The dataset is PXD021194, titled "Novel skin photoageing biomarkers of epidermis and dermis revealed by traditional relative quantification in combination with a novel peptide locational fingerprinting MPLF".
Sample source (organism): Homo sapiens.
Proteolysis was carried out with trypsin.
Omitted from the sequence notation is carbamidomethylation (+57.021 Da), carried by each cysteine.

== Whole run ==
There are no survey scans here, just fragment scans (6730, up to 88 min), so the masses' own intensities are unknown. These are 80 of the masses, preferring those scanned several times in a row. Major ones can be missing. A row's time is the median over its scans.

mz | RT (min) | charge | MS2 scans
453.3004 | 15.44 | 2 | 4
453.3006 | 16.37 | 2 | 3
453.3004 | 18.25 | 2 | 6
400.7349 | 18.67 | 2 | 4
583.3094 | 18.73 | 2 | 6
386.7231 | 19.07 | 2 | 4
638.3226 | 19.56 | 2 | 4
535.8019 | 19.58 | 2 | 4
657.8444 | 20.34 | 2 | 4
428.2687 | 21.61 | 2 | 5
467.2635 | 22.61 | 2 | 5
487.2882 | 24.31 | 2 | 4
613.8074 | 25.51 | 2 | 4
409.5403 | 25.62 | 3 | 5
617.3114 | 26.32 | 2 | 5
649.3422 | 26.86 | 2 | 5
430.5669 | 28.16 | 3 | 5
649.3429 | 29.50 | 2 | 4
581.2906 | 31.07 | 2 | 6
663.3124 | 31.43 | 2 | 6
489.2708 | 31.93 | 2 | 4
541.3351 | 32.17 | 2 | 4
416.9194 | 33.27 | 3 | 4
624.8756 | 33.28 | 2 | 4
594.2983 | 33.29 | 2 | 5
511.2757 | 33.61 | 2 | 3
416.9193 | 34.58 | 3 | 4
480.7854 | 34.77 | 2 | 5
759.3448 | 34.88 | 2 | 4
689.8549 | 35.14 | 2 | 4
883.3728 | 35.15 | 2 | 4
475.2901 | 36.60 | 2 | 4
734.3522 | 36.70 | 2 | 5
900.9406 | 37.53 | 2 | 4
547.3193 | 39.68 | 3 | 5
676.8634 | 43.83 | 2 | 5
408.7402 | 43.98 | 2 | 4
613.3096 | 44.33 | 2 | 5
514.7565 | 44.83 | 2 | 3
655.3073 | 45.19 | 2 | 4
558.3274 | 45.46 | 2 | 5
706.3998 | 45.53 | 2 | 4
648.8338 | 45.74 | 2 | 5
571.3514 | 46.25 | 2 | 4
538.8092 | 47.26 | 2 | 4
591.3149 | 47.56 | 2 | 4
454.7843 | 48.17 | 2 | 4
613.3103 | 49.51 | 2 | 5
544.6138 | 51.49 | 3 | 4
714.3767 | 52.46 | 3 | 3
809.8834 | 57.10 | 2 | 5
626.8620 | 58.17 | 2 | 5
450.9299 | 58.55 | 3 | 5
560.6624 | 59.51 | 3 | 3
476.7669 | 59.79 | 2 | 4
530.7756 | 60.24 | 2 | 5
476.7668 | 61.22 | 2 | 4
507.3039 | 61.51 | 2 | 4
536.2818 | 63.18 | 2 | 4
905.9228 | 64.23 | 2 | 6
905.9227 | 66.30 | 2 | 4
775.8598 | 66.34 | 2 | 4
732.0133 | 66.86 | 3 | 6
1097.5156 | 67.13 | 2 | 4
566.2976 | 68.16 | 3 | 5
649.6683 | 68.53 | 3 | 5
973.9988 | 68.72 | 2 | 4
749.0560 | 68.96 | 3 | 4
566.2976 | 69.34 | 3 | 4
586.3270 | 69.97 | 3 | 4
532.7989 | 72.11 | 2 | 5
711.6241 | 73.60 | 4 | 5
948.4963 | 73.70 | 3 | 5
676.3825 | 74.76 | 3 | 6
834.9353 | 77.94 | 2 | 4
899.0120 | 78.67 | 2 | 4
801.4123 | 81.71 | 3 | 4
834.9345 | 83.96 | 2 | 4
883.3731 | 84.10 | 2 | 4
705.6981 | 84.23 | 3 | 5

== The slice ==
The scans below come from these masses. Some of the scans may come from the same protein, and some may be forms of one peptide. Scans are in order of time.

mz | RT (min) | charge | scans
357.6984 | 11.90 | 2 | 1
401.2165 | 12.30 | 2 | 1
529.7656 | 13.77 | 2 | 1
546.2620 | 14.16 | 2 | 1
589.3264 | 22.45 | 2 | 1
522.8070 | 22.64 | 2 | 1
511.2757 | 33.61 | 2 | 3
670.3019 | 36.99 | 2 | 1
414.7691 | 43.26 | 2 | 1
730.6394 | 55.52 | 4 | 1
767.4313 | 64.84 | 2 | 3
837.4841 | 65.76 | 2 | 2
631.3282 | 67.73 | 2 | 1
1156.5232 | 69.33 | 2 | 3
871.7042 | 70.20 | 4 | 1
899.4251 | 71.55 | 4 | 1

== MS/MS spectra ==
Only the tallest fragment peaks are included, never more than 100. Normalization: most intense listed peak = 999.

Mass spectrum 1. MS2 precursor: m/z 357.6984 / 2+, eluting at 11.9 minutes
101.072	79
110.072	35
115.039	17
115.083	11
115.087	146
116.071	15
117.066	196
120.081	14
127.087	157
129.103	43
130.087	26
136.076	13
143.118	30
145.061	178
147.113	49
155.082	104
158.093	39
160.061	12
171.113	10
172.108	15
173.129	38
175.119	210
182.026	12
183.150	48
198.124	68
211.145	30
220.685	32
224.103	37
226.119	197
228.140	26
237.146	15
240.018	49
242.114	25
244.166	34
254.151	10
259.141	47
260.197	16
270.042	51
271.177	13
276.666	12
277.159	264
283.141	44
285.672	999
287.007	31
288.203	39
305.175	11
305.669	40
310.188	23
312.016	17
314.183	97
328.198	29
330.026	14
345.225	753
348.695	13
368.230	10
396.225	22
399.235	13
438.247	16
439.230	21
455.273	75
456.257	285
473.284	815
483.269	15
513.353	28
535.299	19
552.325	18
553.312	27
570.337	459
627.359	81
Fragment ions: a2 = 101.072, y1-NH3 = 158.093, y1 = 175.119, a3 = 198.124, PGS-H2O internal = 224.103, b3 = 226.119, PGS internal = 242.114, b4 = 283.141, y3-NH3 = 328.198, y3 = 345.225, precursor-H2O^2+ = 348.695
Match: GAPGSAVR
Chance of being right: 75%
Other contenders: other (confidence 25%)

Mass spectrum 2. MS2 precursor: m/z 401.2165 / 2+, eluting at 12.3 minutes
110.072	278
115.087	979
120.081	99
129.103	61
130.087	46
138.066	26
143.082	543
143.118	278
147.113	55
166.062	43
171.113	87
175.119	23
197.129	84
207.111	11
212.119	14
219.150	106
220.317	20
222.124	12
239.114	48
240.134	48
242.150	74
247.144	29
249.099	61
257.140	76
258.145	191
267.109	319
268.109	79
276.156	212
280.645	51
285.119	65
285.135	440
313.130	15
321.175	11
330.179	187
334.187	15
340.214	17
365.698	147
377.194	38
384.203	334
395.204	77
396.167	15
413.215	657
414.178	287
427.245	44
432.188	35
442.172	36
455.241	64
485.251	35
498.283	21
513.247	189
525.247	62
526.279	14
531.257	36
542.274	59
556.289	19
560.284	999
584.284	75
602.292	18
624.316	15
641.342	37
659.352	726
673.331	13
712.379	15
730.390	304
Fragment ions: imm H = 110.072, a2 = 115.087, imm F = 120.081, y1-H2O = 129.103, y1-NH3 = 130.087, b2 = 143.082, AV-CO internal = 143.118, y1 = 147.113, AV internal = 171.113, VF-CO internal = 219.150, HE-CO internal = 239.114, b3 = 242.150, VF internal = 247.144, HE-H2O internal = 249.099, FH-CO internal = 257.140, y2-H2O = 258.145, HE internal = 267.109, y2 = 276.156, y4^2+ = 280.645, FH internal = 285.135, y5-H2O^2+ = 321.175, y5^2+ = 330.179, y6^2+ = 365.698, VFH internal = 384.203, y3-H2O = 395.204, FHE-H2O internal = 396.167, y3 = 413.215, FHE internal = 414.178, AVFH internal = 455.241, a5 = 498.283, VFHE internal = 513.247, b5 = 526.279, y4-H2O = 542.274, y4 = 560.284, y5-H2O = 641.342, y5 = 659.352, y6-H2O = 712.379, y6 = 730.390
Match: AAVFHEK
Chance of being right: 99%

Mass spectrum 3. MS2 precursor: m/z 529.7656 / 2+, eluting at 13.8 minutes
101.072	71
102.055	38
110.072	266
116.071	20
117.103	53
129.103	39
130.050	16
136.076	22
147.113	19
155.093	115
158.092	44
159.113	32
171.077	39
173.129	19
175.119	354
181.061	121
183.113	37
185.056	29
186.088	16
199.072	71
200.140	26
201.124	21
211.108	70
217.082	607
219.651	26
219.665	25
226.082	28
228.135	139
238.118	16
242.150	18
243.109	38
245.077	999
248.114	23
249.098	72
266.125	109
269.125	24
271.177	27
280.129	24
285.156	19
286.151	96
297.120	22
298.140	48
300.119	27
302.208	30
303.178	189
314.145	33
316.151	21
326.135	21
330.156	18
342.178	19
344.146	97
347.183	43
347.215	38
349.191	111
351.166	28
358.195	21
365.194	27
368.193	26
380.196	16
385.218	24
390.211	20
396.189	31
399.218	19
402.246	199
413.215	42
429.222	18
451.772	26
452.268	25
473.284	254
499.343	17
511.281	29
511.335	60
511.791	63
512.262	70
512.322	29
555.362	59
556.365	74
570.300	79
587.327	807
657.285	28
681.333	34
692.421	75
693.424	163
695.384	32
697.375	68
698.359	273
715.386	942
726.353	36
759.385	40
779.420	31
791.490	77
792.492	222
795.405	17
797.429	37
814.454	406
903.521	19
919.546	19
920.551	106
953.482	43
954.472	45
Fragment ions: imm Q = 101.072, imm E = 102.055, y1-NH3 = 158.092, y1 = 175.119, NA internal = 186.088, VQ-CO internal = 200.140, a2 = 217.082, VQ internal = 228.135, QN internal = 243.109, b2 = 245.077, NAV internal = 285.156, y2-NH3 = 286.151, y2 = 303.178, QNA internal = 314.145, a3 = 316.151, b3-H2O = 326.135, VQN internal = 342.178, b3 = 344.146, y6^2+ = 358.195, y3-NH3 = 385.218, y7-NH3^2+ = 399.218, y3 = 402.246, VQNA internal = 413.215, y4 = 473.284, y5-NH3 = 570.300, y5 = 587.327, b6 = 657.285, y6-NH3 = 698.359, y6 = 715.386, y7-NH3 = 797.429, y7 = 814.454
Match: DEVQNAVQR
Chance of being right: 99%

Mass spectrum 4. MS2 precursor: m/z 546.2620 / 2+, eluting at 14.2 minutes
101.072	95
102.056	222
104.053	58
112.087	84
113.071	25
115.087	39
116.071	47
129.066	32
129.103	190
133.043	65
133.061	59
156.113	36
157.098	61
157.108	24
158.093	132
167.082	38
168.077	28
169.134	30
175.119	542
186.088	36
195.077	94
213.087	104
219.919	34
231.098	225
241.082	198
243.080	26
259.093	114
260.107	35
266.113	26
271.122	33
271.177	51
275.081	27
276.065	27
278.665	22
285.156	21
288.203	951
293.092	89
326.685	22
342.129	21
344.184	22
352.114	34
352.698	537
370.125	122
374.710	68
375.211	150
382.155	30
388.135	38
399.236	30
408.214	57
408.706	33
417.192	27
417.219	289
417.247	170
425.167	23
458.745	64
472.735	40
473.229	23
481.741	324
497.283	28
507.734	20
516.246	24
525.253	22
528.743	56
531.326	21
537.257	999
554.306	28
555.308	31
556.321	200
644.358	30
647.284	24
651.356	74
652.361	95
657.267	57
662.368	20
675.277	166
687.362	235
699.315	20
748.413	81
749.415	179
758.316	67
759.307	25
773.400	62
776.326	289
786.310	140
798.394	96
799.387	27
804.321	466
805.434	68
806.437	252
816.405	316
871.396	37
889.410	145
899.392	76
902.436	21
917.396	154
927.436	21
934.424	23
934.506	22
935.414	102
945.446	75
Fragment ions: a1 = 102.056, imm M = 104.053, imm R-NH3 = 112.087, y1-H2O = 157.108, y1-NH3 = 158.093, y1 = 175.119, a2 = 231.098, b2-H2O = 241.082, b2 = 259.093, y2-NH3 = 271.177, y4-NH3^2+ = 278.665, y2 = 288.203, y5-NH3^2+ = 344.184, y5^2+ = 352.698, b3-H2O = 370.125, b3 = 388.135, y3-H2O = 399.236, y6-H2O^2+ = 408.214, y6-NH3^2+ = 408.706, EMR internal = 417.192, y6^2+ = 417.219, y3 = 417.247, y7-H2O^2+ = 472.735, y7-NH3^2+ = 473.229, y7^2+ = 481.741, precursor-H2O^2+ = 537.257, y4-NH3 = 556.321, a5 = 647.284, b5-H2O = 657.267, b5 = 675.277, y5-NH3 = 687.362, a6 = 776.326, b6-H2O = 786.310, b6 = 804.321, y6-NH3 = 816.405, a7 = 889.410, b7-H2O = 899.392, b7 = 917.396, y7-NH3 = 945.446
Match: EEEMRELR
Chance of being right: 99%

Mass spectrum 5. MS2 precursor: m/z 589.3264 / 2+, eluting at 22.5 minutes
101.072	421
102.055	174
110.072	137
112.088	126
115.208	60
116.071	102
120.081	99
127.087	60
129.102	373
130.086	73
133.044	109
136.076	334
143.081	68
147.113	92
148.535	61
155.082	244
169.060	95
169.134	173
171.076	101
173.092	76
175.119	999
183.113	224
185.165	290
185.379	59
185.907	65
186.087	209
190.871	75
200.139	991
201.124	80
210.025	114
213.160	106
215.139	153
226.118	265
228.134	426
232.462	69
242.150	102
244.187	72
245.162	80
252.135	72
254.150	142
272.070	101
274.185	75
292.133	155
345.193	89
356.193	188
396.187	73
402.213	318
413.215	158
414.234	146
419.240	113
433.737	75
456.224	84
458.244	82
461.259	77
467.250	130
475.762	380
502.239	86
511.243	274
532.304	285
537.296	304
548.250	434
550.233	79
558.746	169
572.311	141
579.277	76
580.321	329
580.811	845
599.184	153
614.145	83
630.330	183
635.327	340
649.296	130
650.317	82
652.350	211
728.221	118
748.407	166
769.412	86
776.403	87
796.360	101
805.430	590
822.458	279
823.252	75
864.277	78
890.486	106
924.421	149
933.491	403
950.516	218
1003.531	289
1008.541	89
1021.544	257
Fragment ions: imm Q = 101.072, imm R-NH3 = 112.088, imm F = 120.081, y1 = 175.119, IS-H2O internal = 183.113, QG internal = 186.087, a2 = 200.139, IS internal = 201.124, b2 = 228.134, LQ internal = 242.150, b3 = 356.193, b4-NH3 = 396.187, b4 = 413.215, y3-NH3 = 461.259, y8-NH3^2+ = 467.250, y8^2+ = 475.762, y9^2+ = 532.304, precursor-H2O^2+ = 580.321, precursor-NH3^2+ = 580.811, y5-NH3 = 635.327, y5 = 652.350, y6-NH3 = 748.407, y7-NH3 = 805.430, y7 = 822.458, y8-NH3 = 933.491, y8 = 950.516, b9 = 1003.531
Match: NLQGISSFRR
Chance of being right: 99%

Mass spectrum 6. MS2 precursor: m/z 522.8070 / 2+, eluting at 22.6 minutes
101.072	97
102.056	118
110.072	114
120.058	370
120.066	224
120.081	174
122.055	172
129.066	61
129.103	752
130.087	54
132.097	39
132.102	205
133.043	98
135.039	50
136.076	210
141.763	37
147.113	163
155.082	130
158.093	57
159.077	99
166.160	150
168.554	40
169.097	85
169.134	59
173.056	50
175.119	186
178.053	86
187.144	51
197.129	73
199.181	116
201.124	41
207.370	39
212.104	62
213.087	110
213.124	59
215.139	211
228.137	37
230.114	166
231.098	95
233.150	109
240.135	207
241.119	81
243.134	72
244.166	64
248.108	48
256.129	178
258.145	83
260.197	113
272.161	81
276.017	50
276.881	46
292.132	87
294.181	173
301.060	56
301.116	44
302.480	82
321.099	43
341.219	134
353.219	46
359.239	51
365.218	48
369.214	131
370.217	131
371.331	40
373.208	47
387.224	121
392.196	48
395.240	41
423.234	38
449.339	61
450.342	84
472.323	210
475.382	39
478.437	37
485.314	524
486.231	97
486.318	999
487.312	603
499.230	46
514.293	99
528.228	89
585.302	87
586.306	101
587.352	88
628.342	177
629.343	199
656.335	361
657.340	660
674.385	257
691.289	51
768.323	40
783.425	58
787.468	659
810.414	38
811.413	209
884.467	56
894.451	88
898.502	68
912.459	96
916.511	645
Fragment ions: imm E = 102.056, y1-NH3 = 158.093, y1 = 175.119, b2-H2O = 240.135, b2-NH3 = 241.119, b2 = 258.145, y5^2+ = 294.181, b3-H2O = 353.219, y3 = 359.239, y4 = 472.323, precursor-NH3^2+ = 514.293, y5 = 587.352, y6 = 674.385, y7 = 787.468, y8-H2O = 898.502, y8 = 916.511
Match: KELSDIALR
Chance of being right: 99%

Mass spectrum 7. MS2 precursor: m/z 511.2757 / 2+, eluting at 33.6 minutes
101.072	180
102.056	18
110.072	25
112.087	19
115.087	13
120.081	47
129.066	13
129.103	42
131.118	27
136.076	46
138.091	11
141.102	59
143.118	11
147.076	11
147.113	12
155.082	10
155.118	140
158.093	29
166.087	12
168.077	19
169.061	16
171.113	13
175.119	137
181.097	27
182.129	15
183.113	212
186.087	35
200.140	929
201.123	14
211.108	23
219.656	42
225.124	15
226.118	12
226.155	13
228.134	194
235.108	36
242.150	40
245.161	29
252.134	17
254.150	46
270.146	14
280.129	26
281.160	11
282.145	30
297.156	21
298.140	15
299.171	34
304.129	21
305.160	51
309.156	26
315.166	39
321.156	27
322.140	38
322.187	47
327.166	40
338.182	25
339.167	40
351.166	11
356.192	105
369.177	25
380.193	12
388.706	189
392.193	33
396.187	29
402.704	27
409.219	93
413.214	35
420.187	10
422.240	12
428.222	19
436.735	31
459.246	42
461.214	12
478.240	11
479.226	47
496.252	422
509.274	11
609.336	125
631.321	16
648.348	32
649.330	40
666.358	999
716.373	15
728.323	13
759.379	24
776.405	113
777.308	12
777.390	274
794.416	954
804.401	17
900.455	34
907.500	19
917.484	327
Against scan 5, this peptide measures about 156.10 Da lighter. Recurring here: scan 5's b2, b3, b4 and y1. Moved by the same mass: scan 5's y5 to 496.252 (y4 here), y7 to 666.358 (y6 here), y8 to 794.416 (y7 here).
Fragment ions: imm Q = 101.072, imm R-NH3 = 112.087, imm F = 120.081, GI-CO internal = 143.118, y1-NH3 = 158.093, GI internal = 171.113, y1 = 175.119, IS-H2O internal = 183.113, QG internal = 186.087, a2 = 200.140, IS internal = 201.123, b2-NH3 = 211.108, b2 = 228.134, SF internal = 235.108, LQ internal = 242.150, LQG internal = 299.171, SSF-H2O internal = 304.129, y2-NH3 = 305.160, SSF internal = 322.140, y2 = 322.187, b3-H2O = 338.182, b3-NH3 = 339.167, b3 = 356.192, y7-H2O^2+ = 388.706, y3-NH3 = 392.193, b4-NH3 = 396.187, y3 = 409.219, b4 = 413.214, y4-H2O = 478.240, y4-NH3 = 479.226, y4 = 496.252, b5-NH3 = 509.274, y5 = 609.336, y6-H2O = 648.348, y6-NH3 = 649.330, y6 = 666.358, y7-H2O = 776.405, y7-NH3 = 777.390, y7 = 794.416, y8 = 907.500
Match: NLQGISSFR
Chance of being right: 99%

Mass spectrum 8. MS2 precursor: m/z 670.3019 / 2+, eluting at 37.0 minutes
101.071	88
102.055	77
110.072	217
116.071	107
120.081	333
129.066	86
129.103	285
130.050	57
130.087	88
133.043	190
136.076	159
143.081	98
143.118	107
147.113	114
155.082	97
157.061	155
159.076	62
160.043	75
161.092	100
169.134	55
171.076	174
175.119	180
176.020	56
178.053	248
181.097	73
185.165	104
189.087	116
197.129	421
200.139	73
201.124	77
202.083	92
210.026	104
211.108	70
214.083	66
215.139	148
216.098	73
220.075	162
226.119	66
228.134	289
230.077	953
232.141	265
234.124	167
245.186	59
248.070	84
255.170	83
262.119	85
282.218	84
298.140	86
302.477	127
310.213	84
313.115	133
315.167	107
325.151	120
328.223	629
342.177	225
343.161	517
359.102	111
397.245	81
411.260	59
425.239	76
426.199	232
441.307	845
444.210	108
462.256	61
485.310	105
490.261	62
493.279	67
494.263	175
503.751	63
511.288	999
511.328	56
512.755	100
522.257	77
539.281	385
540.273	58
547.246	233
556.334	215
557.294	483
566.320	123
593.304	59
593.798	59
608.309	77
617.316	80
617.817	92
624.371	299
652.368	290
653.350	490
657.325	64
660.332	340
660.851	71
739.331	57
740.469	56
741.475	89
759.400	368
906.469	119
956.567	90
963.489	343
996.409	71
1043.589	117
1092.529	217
Fragment ions: imm E = 102.055, imm F = 120.081, a1 = 133.043, y1 = 175.119, a2 = 220.075, y2 = 232.141, b2 = 248.070, b3-H2O = 359.102, y5 = 547.246, y6 = 660.332, y7 = 759.400, y8 = 906.469, y9 = 963.489, y10 = 1092.529
Match: CSEGFVLAEDGR
Chance of being right: 99%

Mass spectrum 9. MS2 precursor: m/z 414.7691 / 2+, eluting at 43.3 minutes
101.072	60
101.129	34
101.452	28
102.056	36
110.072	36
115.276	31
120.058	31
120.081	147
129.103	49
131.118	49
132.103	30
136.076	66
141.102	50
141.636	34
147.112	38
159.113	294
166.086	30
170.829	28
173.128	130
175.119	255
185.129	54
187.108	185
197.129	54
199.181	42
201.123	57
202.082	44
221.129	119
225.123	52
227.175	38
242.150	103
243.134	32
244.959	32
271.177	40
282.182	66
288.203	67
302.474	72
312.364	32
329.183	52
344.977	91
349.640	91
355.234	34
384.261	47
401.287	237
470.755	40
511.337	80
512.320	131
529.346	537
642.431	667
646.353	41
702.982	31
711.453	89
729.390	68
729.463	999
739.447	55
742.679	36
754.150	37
Fragment ions: imm Q = 101.072, a2 = 159.113, SL-CO internal = 173.128, y1 = 175.119, b2 = 187.108, LL-CO internal = 199.181, SL internal = 201.123, LL internal = 227.175, LQ internal = 242.150, y2-NH3 = 271.177, b3-H2O = 282.182, y2 = 288.203, SLQ internal = 329.183, LQL internal = 355.234, y3-NH3 = 384.261, y3 = 401.287, y4-H2O = 511.337, y4-NH3 = 512.320, y4 = 529.346, y5 = 642.431, y6-H2O = 711.453, y6 = 729.463
Match: VSLQLLR
Chance of being right: 99%

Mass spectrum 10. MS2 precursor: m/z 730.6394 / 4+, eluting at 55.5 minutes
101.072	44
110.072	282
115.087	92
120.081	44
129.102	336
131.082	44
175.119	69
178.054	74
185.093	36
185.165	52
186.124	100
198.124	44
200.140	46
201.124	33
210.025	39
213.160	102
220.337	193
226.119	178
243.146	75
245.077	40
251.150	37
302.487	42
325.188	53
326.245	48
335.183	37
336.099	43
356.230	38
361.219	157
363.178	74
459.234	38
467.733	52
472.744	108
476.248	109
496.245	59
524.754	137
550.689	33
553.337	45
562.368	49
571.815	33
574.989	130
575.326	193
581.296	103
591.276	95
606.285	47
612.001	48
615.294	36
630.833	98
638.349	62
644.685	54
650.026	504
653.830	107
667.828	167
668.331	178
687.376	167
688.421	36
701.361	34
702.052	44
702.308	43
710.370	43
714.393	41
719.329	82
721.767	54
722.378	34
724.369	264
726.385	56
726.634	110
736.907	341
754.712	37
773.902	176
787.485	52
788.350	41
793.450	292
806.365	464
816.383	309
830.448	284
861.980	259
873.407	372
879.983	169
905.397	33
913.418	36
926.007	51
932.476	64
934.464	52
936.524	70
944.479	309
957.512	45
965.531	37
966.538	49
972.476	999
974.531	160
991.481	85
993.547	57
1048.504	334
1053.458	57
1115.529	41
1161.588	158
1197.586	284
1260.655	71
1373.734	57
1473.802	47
Fragment ions: imm Q = 101.072, imm H = 110.072, a2 = 131.082, y1 = 175.119, LV-CO internal = 185.165, GK internal = 186.124, PQ-CO internal = 198.124, LV internal = 213.160, PQ internal = 226.119, GGK internal = 243.146, ED internal = 245.077, HL internal = 251.150, VPQ internal = 325.188, LVL internal = 326.245, LGGK internal = 356.230, y3 = 361.219, PQH internal = 363.178, b5 = 459.234, y8^2+ = 467.733, y4 = 476.248, y9^2+ = 496.245, y10^2+ = 524.754, y16^3+ = 574.989, y16^3+ iso1 = 575.326, y11^2+ = 581.296, y5 = 591.276, y12^2+ = 630.833, y18^3+ = 650.026, b13^2+ = 667.828, b13^2+ iso1 = 668.331, y13^2+ = 687.376, b7 = 701.361, y20^3+ = 702.052, y6-NH3 = 702.308, y6 = 719.329, b14^2+ = 724.369, precursor-NH3^4+ = 726.385, precursor-NH3^4+ iso1 = 726.634, y14^2+ = 736.907, b15^2+ = 773.902, y7-H2O = 788.350, y15^2+ = 793.450, y7 = 806.365, b8 = 816.383, b16^2+ = 830.448, y16^2+ = 861.980, b9 = 873.407, b17^2+ = 879.983, y17^2+ = 926.007, y8 = 934.464, b18^2+ = 936.524, a10 = 944.479, y18-H2O^2+ = 965.531, b10 = 972.476, y18^2+ = 974.531, y9 = 991.481, b20^2+ = 993.547, y10 = 1048.504, y11 = 1161.588, b12 = 1197.586, y12 = 1260.655, y13 = 1373.734
Match: SAGSRIEDGVPQHLVLVLGGKSQDDVSR
Chance of being right: 99%

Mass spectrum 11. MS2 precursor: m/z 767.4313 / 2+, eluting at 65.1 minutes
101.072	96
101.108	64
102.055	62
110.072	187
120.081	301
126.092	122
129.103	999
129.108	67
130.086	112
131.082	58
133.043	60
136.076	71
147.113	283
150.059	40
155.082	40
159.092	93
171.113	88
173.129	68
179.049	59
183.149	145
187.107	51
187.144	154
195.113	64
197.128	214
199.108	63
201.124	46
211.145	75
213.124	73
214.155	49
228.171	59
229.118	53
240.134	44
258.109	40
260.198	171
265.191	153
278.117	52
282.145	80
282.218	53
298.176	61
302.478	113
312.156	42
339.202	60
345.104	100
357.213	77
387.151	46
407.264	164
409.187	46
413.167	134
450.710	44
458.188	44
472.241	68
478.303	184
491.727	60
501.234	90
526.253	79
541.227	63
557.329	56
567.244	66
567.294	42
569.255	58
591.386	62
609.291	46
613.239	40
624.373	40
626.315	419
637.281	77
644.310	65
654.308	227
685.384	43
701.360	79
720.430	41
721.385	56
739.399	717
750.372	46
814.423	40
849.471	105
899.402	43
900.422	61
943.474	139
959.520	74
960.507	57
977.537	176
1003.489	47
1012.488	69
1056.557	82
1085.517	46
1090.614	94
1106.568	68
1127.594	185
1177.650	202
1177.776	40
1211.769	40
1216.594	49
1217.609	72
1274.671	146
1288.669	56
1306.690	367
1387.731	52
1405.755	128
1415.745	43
Fragment ions: imm Q = 101.072, a1 = 101.108, imm E = 102.055, imm F = 120.081, y1-H2O = 129.103, y1-NH3 = 130.086, y1 = 147.113, b2-NH3 = 211.145, b2 = 228.171, y2 = 260.198, b3-H2O = 339.202, b3 = 357.213, QEE internal = 387.151, y3 = 407.264, b8^2+ = 472.241, y4 = 478.303, b5 = 557.329, y5 = 591.386, b6 = 685.384, y6 = 720.430, b7 = 814.423, y7 = 849.471, b8 = 943.474, y8-H2O = 959.520, y8-NH3 = 960.507, y8 = 977.537, b9 = 1056.557, y9 = 1090.614, b10 = 1127.594, y10 = 1177.650, b11 = 1274.671, y11-H2O = 1288.669, y11 = 1306.690, y12 = 1405.755
Match: KVESLQEEIAFLK
Chance of being right: 99%

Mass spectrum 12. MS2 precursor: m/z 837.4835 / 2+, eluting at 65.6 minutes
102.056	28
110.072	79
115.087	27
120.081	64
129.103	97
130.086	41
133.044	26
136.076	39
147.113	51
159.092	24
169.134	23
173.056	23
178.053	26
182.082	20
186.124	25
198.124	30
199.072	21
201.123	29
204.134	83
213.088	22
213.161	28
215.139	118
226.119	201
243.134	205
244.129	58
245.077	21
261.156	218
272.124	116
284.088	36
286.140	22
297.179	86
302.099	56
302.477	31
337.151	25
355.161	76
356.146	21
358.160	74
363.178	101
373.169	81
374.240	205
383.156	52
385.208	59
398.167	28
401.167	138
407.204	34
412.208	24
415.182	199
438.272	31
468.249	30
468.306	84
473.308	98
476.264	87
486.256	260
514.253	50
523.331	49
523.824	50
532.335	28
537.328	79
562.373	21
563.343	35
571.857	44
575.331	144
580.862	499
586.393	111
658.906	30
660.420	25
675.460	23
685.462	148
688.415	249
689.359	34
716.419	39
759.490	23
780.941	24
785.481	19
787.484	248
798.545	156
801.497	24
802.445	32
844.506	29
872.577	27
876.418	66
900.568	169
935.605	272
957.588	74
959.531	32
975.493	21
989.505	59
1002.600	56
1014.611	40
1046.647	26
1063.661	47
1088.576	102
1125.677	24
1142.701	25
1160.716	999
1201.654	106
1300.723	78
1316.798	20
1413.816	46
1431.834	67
Fragment ions: imm E = 102.056, imm H = 110.072, y1-H2O = 129.103, y1-NH3 = 130.086, y1 = 147.113, DG internal = 173.056, y2-H2O = 186.124, PQ-CO internal = 198.124, y2 = 204.134, LV internal = 213.161, a2 = 215.139, PQ internal = 226.119, b2 = 243.134, y3-NH3 = 244.129, ED internal = 245.077, y3 = 261.156, DGV internal = 272.124, EDG-H2O internal = 284.088, EDG internal = 302.099, b3 = 358.160, PQH internal = 363.178, y4 = 374.240, EDGV internal = 401.167, b4 = 415.182, y9^2+ = 468.306, y5 = 473.308, PQHL internal = 476.264, b9-H2O^2+ = 486.256, b5 = 514.253, y10-NH3^2+ = 523.824, y10^2+ = 532.335, PQHLV internal = 575.331, y11^2+ = 580.862, y6 = 586.393, y13^2+ = 658.906, y7 = 685.462, PQHLVL internal = 688.415, y14^2+ = 716.419, y15^2+ = 780.941, y8 = 798.545, b8 = 876.418, y9 = 935.605, b9 = 989.505, y10 = 1063.661, b10 = 1088.576, y11 = 1160.716, b11 = 1201.654, b12 = 1300.723, y13 = 1316.798, b13 = 1413.816, y14 = 1431.834
Match: IEDGVPQHLVLVLGGK
Chance of being right: 99%

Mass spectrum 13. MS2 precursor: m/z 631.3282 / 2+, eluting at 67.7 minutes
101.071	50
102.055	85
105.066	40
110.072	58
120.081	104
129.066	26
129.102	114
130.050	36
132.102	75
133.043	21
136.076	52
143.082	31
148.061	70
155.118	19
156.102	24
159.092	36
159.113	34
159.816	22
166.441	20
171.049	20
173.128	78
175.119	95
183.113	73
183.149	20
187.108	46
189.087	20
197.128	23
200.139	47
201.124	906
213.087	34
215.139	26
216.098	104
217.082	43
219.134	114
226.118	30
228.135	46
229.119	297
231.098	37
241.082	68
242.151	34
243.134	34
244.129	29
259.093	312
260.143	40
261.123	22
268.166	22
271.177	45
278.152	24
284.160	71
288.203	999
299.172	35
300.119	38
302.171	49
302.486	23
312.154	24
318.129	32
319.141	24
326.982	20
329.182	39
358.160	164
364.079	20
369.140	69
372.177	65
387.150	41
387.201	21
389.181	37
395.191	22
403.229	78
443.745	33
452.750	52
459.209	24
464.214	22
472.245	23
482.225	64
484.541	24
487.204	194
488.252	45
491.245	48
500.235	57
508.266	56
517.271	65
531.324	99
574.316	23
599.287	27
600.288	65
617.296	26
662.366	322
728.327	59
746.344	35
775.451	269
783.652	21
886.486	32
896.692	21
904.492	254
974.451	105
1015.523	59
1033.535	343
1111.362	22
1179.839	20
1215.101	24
Fragment ions: imm E = 102.055, y1 = 175.119, a2 = 201.124, IE-CO internal = 215.139, b2 = 229.119, EE-CO internal = 231.098, EE-H2O internal = 241.082, IE internal = 243.134, KD internal = 244.129, EE internal = 259.093, MK internal = 260.143, y2-NH3 = 271.177, y2 = 288.203, b3 = 358.160, IEE internal = 372.177, y3 = 403.229, y7-H2O^2+ = 443.745, y7^2+ = 452.750, a4 = 459.209, b4 = 487.204, IMKD internal = 488.252, y8-H2O^2+ = 508.266, y8^2+ = 517.271, y4 = 531.324, b5 = 600.288, y5 = 662.366, y6 = 775.451, y7-H2O = 886.486, y7 = 904.492, b8 = 974.451, y8-H2O = 1015.523, y8 = 1033.535
Match: DIEEIMKDIR
Chance of being right: 99%

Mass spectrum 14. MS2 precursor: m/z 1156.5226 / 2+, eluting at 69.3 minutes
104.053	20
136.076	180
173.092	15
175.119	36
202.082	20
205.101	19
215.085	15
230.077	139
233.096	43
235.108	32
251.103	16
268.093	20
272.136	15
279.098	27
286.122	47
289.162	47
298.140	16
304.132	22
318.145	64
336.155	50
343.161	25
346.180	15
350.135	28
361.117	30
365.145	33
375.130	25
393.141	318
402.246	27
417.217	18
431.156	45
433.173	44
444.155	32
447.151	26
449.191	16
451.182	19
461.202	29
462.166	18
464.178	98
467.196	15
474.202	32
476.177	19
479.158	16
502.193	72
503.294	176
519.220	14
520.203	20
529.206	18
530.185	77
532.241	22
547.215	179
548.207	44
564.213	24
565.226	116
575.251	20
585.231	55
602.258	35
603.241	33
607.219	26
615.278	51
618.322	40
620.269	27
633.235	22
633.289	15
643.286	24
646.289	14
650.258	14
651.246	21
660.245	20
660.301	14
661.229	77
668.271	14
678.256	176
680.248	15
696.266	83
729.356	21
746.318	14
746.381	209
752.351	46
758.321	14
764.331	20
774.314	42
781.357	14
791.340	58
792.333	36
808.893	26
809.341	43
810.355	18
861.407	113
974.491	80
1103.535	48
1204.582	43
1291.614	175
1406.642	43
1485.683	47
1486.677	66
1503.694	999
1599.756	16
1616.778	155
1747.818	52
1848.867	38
Fragment ions: imm M = 104.053, imm Y = 136.076, AT internal = 173.092, y1 = 175.119, a2 = 202.082, TM-CO internal = 205.101, TM-H2O internal = 215.085, b2 = 230.077, TM internal = 233.096, YA internal = 235.108, DY-CO internal = 251.103, y2-NH3 = 272.136, DY internal = 279.098, ATM-H2O internal = 286.122, y2 = 289.162, ATM internal = 304.132, YAT-H2O internal = 318.145, YAT internal = 336.155, TML internal = 346.180, DYA internal = 350.135, a3 = 365.145, b3-H2O = 375.130, b3 = 393.141, y3 = 402.246, ATML internal = 417.217, b4-NH3 = 447.151, DYAT internal = 451.182, b4 = 464.178, YATM internal = 467.196, y4 = 503.294, b5-H2O = 547.215, b5 = 565.226, y5 = 618.322, a6 = 668.271, b6-H2O = 678.256, b6 = 696.266, y6-NH3 = 729.356, y6 = 746.381, y13^2+ = 752.351, b7-H2O = 791.340, y14^2+ = 808.893, y7 = 861.407, y8 = 974.491, y9 = 1103.535, y10 = 1204.582, y11 = 1291.614, y12 = 1406.642, y13-H2O = 1485.683, y13-NH3 = 1486.677, y13 = 1503.694, y14-NH3 = 1599.756, y14 = 1616.778, y15 = 1747.818, y16 = 1848.867
Match: NDYATMLPDSTEIDQDTINR
Chance of being right: 99%

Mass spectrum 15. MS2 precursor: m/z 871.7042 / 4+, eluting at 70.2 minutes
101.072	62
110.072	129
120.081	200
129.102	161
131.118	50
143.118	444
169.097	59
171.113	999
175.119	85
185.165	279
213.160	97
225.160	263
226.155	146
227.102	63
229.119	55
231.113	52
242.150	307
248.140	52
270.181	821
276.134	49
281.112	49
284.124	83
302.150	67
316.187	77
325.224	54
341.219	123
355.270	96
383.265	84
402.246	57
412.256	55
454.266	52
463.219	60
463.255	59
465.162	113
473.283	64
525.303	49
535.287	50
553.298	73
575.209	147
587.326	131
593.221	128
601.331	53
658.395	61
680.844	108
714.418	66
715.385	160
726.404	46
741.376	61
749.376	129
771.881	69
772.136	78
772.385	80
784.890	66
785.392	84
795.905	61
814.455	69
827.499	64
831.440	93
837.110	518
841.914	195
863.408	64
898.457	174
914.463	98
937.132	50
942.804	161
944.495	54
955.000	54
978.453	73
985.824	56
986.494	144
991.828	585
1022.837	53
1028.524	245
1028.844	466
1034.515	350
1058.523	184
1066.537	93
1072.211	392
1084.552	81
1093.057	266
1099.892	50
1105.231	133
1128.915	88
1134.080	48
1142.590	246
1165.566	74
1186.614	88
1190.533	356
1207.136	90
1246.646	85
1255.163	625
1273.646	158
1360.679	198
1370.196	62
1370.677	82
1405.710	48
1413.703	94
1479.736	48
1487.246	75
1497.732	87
Against scan 3, the neutral mass is about 2425.27 Da heavier. The peaks in common include that scan's y1, y3, y4, y5, y6 and y7.
Fragment ions: imm Q = 101.072, imm H = 110.072, imm F = 120.081, a2 = 143.118, b2 = 171.113, y1 = 175.119, VI-CO internal = 185.165, VI internal = 213.160, PK internal = 226.155, VE internal = 229.119, IQ internal = 242.150, QF-CO internal = 248.140, b3 = 270.181, QF internal = 276.134, PKV internal = 325.224, VIQ internal = 341.219, a4 = 355.270, b4 = 383.265, y3 = 402.246, AVIQ internal = 412.256, PKVE internal = 454.266, FSDD internal = 465.162, y4 = 473.283, y5 = 587.326, PKVEF internal = 601.331, b6 = 658.395, y12^2+ = 680.844, PKVEFL internal = 714.418, y6 = 715.385, y13^2+ = 749.376, y14^2+ = 784.890, y14^2+ iso1 = 785.392, y7 = 814.455, y22^3+ = 837.110, y15^2+ = 841.914, y16^2+ = 898.457, y25^3+ = 942.804, y17^2+ = 955.000, y26^3+ = 991.828, y18^2+ = 1028.524, y27^3+ = 1034.515, y9 = 1058.523, y28^3+ = 1072.211, y19^2+ = 1093.057, y29^3+ = 1105.231, y30^3+ = 1128.915, y20-NH3^2+ = 1134.080, y20^2+ = 1142.590, y10 = 1186.614, y22-NH3^2+ = 1246.646, y22^2+ = 1255.163, y11 = 1273.646, y12 = 1360.679, y24^2+ = 1370.196, y25^2+ = 1413.703, y13-H2O = 1479.736, y26^2+ = 1487.246, y13 = 1497.732
Match: VAVIQFSDDPKVEFLLNAHSSKDEVQNAVQR
Chance of being right: 99%

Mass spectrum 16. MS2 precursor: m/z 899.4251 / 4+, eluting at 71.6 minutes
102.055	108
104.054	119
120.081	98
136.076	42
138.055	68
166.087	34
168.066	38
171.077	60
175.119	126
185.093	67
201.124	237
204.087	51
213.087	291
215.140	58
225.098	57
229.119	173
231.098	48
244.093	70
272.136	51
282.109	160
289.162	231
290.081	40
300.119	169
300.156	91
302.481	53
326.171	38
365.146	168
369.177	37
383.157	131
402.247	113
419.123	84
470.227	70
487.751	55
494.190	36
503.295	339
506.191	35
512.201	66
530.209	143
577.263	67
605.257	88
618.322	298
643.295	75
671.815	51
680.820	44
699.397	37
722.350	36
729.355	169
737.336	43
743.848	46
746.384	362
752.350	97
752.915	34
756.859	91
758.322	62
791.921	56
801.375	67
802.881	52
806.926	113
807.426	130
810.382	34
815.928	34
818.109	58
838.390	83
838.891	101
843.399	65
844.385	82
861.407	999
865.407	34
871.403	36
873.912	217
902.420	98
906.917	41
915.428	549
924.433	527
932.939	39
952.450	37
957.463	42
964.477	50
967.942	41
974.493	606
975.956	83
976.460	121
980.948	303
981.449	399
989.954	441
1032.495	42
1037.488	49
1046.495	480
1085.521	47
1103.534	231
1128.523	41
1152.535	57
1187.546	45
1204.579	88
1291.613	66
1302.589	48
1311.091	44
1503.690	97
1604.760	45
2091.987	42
Compared with scan 14, the neutral mass is about 1282.64 Da heavier. Shared peaks include that scan's y6, y7, y8, y9, y10, y11, y13 and y13^2+.
Fragment ions: imm E = 102.055, imm M = 104.054, imm Y = 136.076, y1 = 175.119, PD-CO internal = 185.093, a2 = 201.124, PD internal = 213.087, TI internal = 215.140, b2 = 229.119, TE internal = 231.098, DQ internal = 244.093, y2-NH3 = 272.136, PDS-H2O internal = 282.109, y2 = 289.162, PDS internal = 300.119, b3 = 300.156, LPD internal = 326.171, b4-H2O = 369.177, y3 = 402.247, b5-H2O = 470.227, y8^2+ = 487.751, y4 = 503.295, PDSTE internal = 530.209, y5 = 618.322, PDSTEI internal = 643.295, b7 = 722.350, y6-NH3 = 729.355, y6 = 746.384, y13^2+ = 752.350, b13^2+ = 756.859, b14^2+ = 838.390, b14^2+ iso1 = 838.891, y7-H2O = 843.399, y7-NH3 = 844.385, y7 = 861.407, b15^2+ = 873.912, y23^3+ = 915.428, b16^2+ = 924.433, y8-NH3 = 957.463, b9 = 964.477, y8 = 974.493, b17-H2O^2+ = 980.948, b17-NH3^2+ = 981.449, b17^2+ = 989.954, b18-H2O^2+ = 1037.488, b18^2+ = 1046.495, y9-H2O = 1085.521, y9 = 1103.534, b20^2+ = 1152.535, y10-NH3 = 1187.546, y10 = 1204.579, y11 = 1291.613, b23-NH3^2+ = 1302.589, b23^2+ = 1311.091, y13 = 1503.690, y27^2+ = 1604.760, b18 = 2091.987
Match: DIASTPHELYRNDYATMLPDSTEIDQDTINR
Chance of being right: 99%

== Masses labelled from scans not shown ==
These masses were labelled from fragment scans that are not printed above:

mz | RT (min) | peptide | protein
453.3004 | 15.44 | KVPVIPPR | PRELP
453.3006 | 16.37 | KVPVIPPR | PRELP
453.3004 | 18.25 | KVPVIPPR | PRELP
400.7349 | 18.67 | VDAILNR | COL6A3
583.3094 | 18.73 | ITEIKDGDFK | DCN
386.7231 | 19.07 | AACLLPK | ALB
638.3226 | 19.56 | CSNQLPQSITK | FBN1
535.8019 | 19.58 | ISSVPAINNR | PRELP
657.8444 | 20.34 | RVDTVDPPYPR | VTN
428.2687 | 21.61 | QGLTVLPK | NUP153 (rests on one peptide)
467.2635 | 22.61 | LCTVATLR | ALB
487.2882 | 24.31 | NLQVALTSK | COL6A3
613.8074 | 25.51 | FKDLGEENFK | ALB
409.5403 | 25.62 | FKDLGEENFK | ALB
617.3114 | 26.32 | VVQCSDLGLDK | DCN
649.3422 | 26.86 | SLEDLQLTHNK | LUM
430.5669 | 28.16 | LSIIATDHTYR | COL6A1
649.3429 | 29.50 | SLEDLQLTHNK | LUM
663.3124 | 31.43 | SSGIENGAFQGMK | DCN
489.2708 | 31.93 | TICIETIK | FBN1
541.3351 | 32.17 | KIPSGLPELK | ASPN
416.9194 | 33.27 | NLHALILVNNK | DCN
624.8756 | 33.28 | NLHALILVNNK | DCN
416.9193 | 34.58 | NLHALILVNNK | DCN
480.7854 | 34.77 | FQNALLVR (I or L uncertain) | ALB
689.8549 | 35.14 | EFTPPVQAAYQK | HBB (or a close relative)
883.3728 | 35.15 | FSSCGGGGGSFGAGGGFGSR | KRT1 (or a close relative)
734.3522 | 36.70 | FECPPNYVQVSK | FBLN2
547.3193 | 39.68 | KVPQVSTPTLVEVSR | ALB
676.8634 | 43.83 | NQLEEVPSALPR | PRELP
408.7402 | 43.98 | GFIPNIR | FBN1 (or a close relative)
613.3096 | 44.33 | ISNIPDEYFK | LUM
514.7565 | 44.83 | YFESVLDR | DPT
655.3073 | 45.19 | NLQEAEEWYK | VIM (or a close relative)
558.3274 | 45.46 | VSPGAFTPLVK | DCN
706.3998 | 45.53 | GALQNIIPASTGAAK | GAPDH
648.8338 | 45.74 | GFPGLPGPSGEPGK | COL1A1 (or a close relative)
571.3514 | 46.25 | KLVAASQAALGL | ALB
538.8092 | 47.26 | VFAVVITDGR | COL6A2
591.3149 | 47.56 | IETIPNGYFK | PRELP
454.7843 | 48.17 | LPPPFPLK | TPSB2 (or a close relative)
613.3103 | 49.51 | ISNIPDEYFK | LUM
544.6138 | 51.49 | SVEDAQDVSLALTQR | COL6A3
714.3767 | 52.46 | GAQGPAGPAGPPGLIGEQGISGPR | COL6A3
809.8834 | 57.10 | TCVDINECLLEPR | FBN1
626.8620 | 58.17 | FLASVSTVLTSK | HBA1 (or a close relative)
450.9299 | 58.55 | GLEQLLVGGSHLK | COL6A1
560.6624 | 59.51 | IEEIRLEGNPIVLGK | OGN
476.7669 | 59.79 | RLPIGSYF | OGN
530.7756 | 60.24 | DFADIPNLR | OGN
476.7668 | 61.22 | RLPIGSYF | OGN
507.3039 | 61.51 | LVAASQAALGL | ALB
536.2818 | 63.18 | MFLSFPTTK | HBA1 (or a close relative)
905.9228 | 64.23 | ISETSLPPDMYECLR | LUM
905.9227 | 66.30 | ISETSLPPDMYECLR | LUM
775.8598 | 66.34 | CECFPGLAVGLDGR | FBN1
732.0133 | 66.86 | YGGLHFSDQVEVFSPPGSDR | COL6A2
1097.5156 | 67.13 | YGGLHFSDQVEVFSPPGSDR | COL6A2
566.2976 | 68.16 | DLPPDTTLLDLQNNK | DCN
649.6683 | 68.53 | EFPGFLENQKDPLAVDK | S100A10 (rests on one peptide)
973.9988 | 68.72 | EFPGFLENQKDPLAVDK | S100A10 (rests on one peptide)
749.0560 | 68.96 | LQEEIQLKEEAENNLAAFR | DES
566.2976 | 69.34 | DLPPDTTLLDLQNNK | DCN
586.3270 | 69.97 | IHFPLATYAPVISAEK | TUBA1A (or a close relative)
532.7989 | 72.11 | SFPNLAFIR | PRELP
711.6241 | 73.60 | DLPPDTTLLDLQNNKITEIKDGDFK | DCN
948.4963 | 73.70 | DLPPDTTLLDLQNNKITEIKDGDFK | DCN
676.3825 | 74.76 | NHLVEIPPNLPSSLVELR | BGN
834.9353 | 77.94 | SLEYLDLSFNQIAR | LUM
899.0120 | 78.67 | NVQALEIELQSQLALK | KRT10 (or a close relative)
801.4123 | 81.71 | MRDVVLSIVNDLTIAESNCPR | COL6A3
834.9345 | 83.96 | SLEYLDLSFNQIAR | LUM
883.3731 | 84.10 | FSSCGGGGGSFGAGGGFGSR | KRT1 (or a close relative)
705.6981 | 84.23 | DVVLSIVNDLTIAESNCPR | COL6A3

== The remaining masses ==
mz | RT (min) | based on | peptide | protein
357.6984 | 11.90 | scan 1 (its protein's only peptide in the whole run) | GAPGSAVR (uncertain) | PI4K2B, if the peptide is right (rests on one peptide)
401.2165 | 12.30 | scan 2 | AAVFHEK | COL6A2
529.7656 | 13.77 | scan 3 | DEVQNAVQR | COL6A3
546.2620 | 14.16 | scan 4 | EEEMRELR | VIM
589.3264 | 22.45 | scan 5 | NLQGISSFRR | COL6A2
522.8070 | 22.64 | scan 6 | KELSDIALR | ALDOC
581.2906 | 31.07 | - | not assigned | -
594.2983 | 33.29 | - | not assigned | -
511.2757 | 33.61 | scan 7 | NLQGISSFR | COL6A2
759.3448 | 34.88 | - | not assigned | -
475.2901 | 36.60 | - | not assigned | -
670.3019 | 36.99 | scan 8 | CSEGFVLAEDGR | MATN2
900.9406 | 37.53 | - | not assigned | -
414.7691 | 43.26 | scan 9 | VSLQLLR | LAMA5
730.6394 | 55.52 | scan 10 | SAGSRIEDGVPQHLVLVLGGKSQDDVSR | COL6A3
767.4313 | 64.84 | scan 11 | KVESLQEEIAFLK | VIM
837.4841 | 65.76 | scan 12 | IEDGVPQHLVLVLGGK | COL6A3
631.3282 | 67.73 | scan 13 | DIEEIMKDIR | LAMC1
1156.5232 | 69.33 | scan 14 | NDYATMLPDSTEIDQDTINR | COL6A2
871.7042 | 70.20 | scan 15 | VAVIQFSDDPKVEFLLNAHSSKDEVQNAVQR | COL6A3
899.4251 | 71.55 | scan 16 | DIASTPHELYRNDYATMLPDSTEIDQDTINR | COL6A2

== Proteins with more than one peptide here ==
- Scans 2, 5, 7, 14 and 16: 5 peptides of Collagen alpha-2(VI) chain (COL6A2, P12110). These scans cover residues 121-130, 203-233 and 994-1000 of its 1019 residues.
- Scans 3, 10, 12 and 15: 4 peptides of Collagen alpha-3(VI) chain (COL6A3, P12111). These scans cover residues 1271-1301 and 1531-1558 of its 3177 residues.
- Scans 4 and 11: 2 peptides of Vimentin (VIM, P08670). These scans cover residues 151-158 and 223-235 of its 466 residues.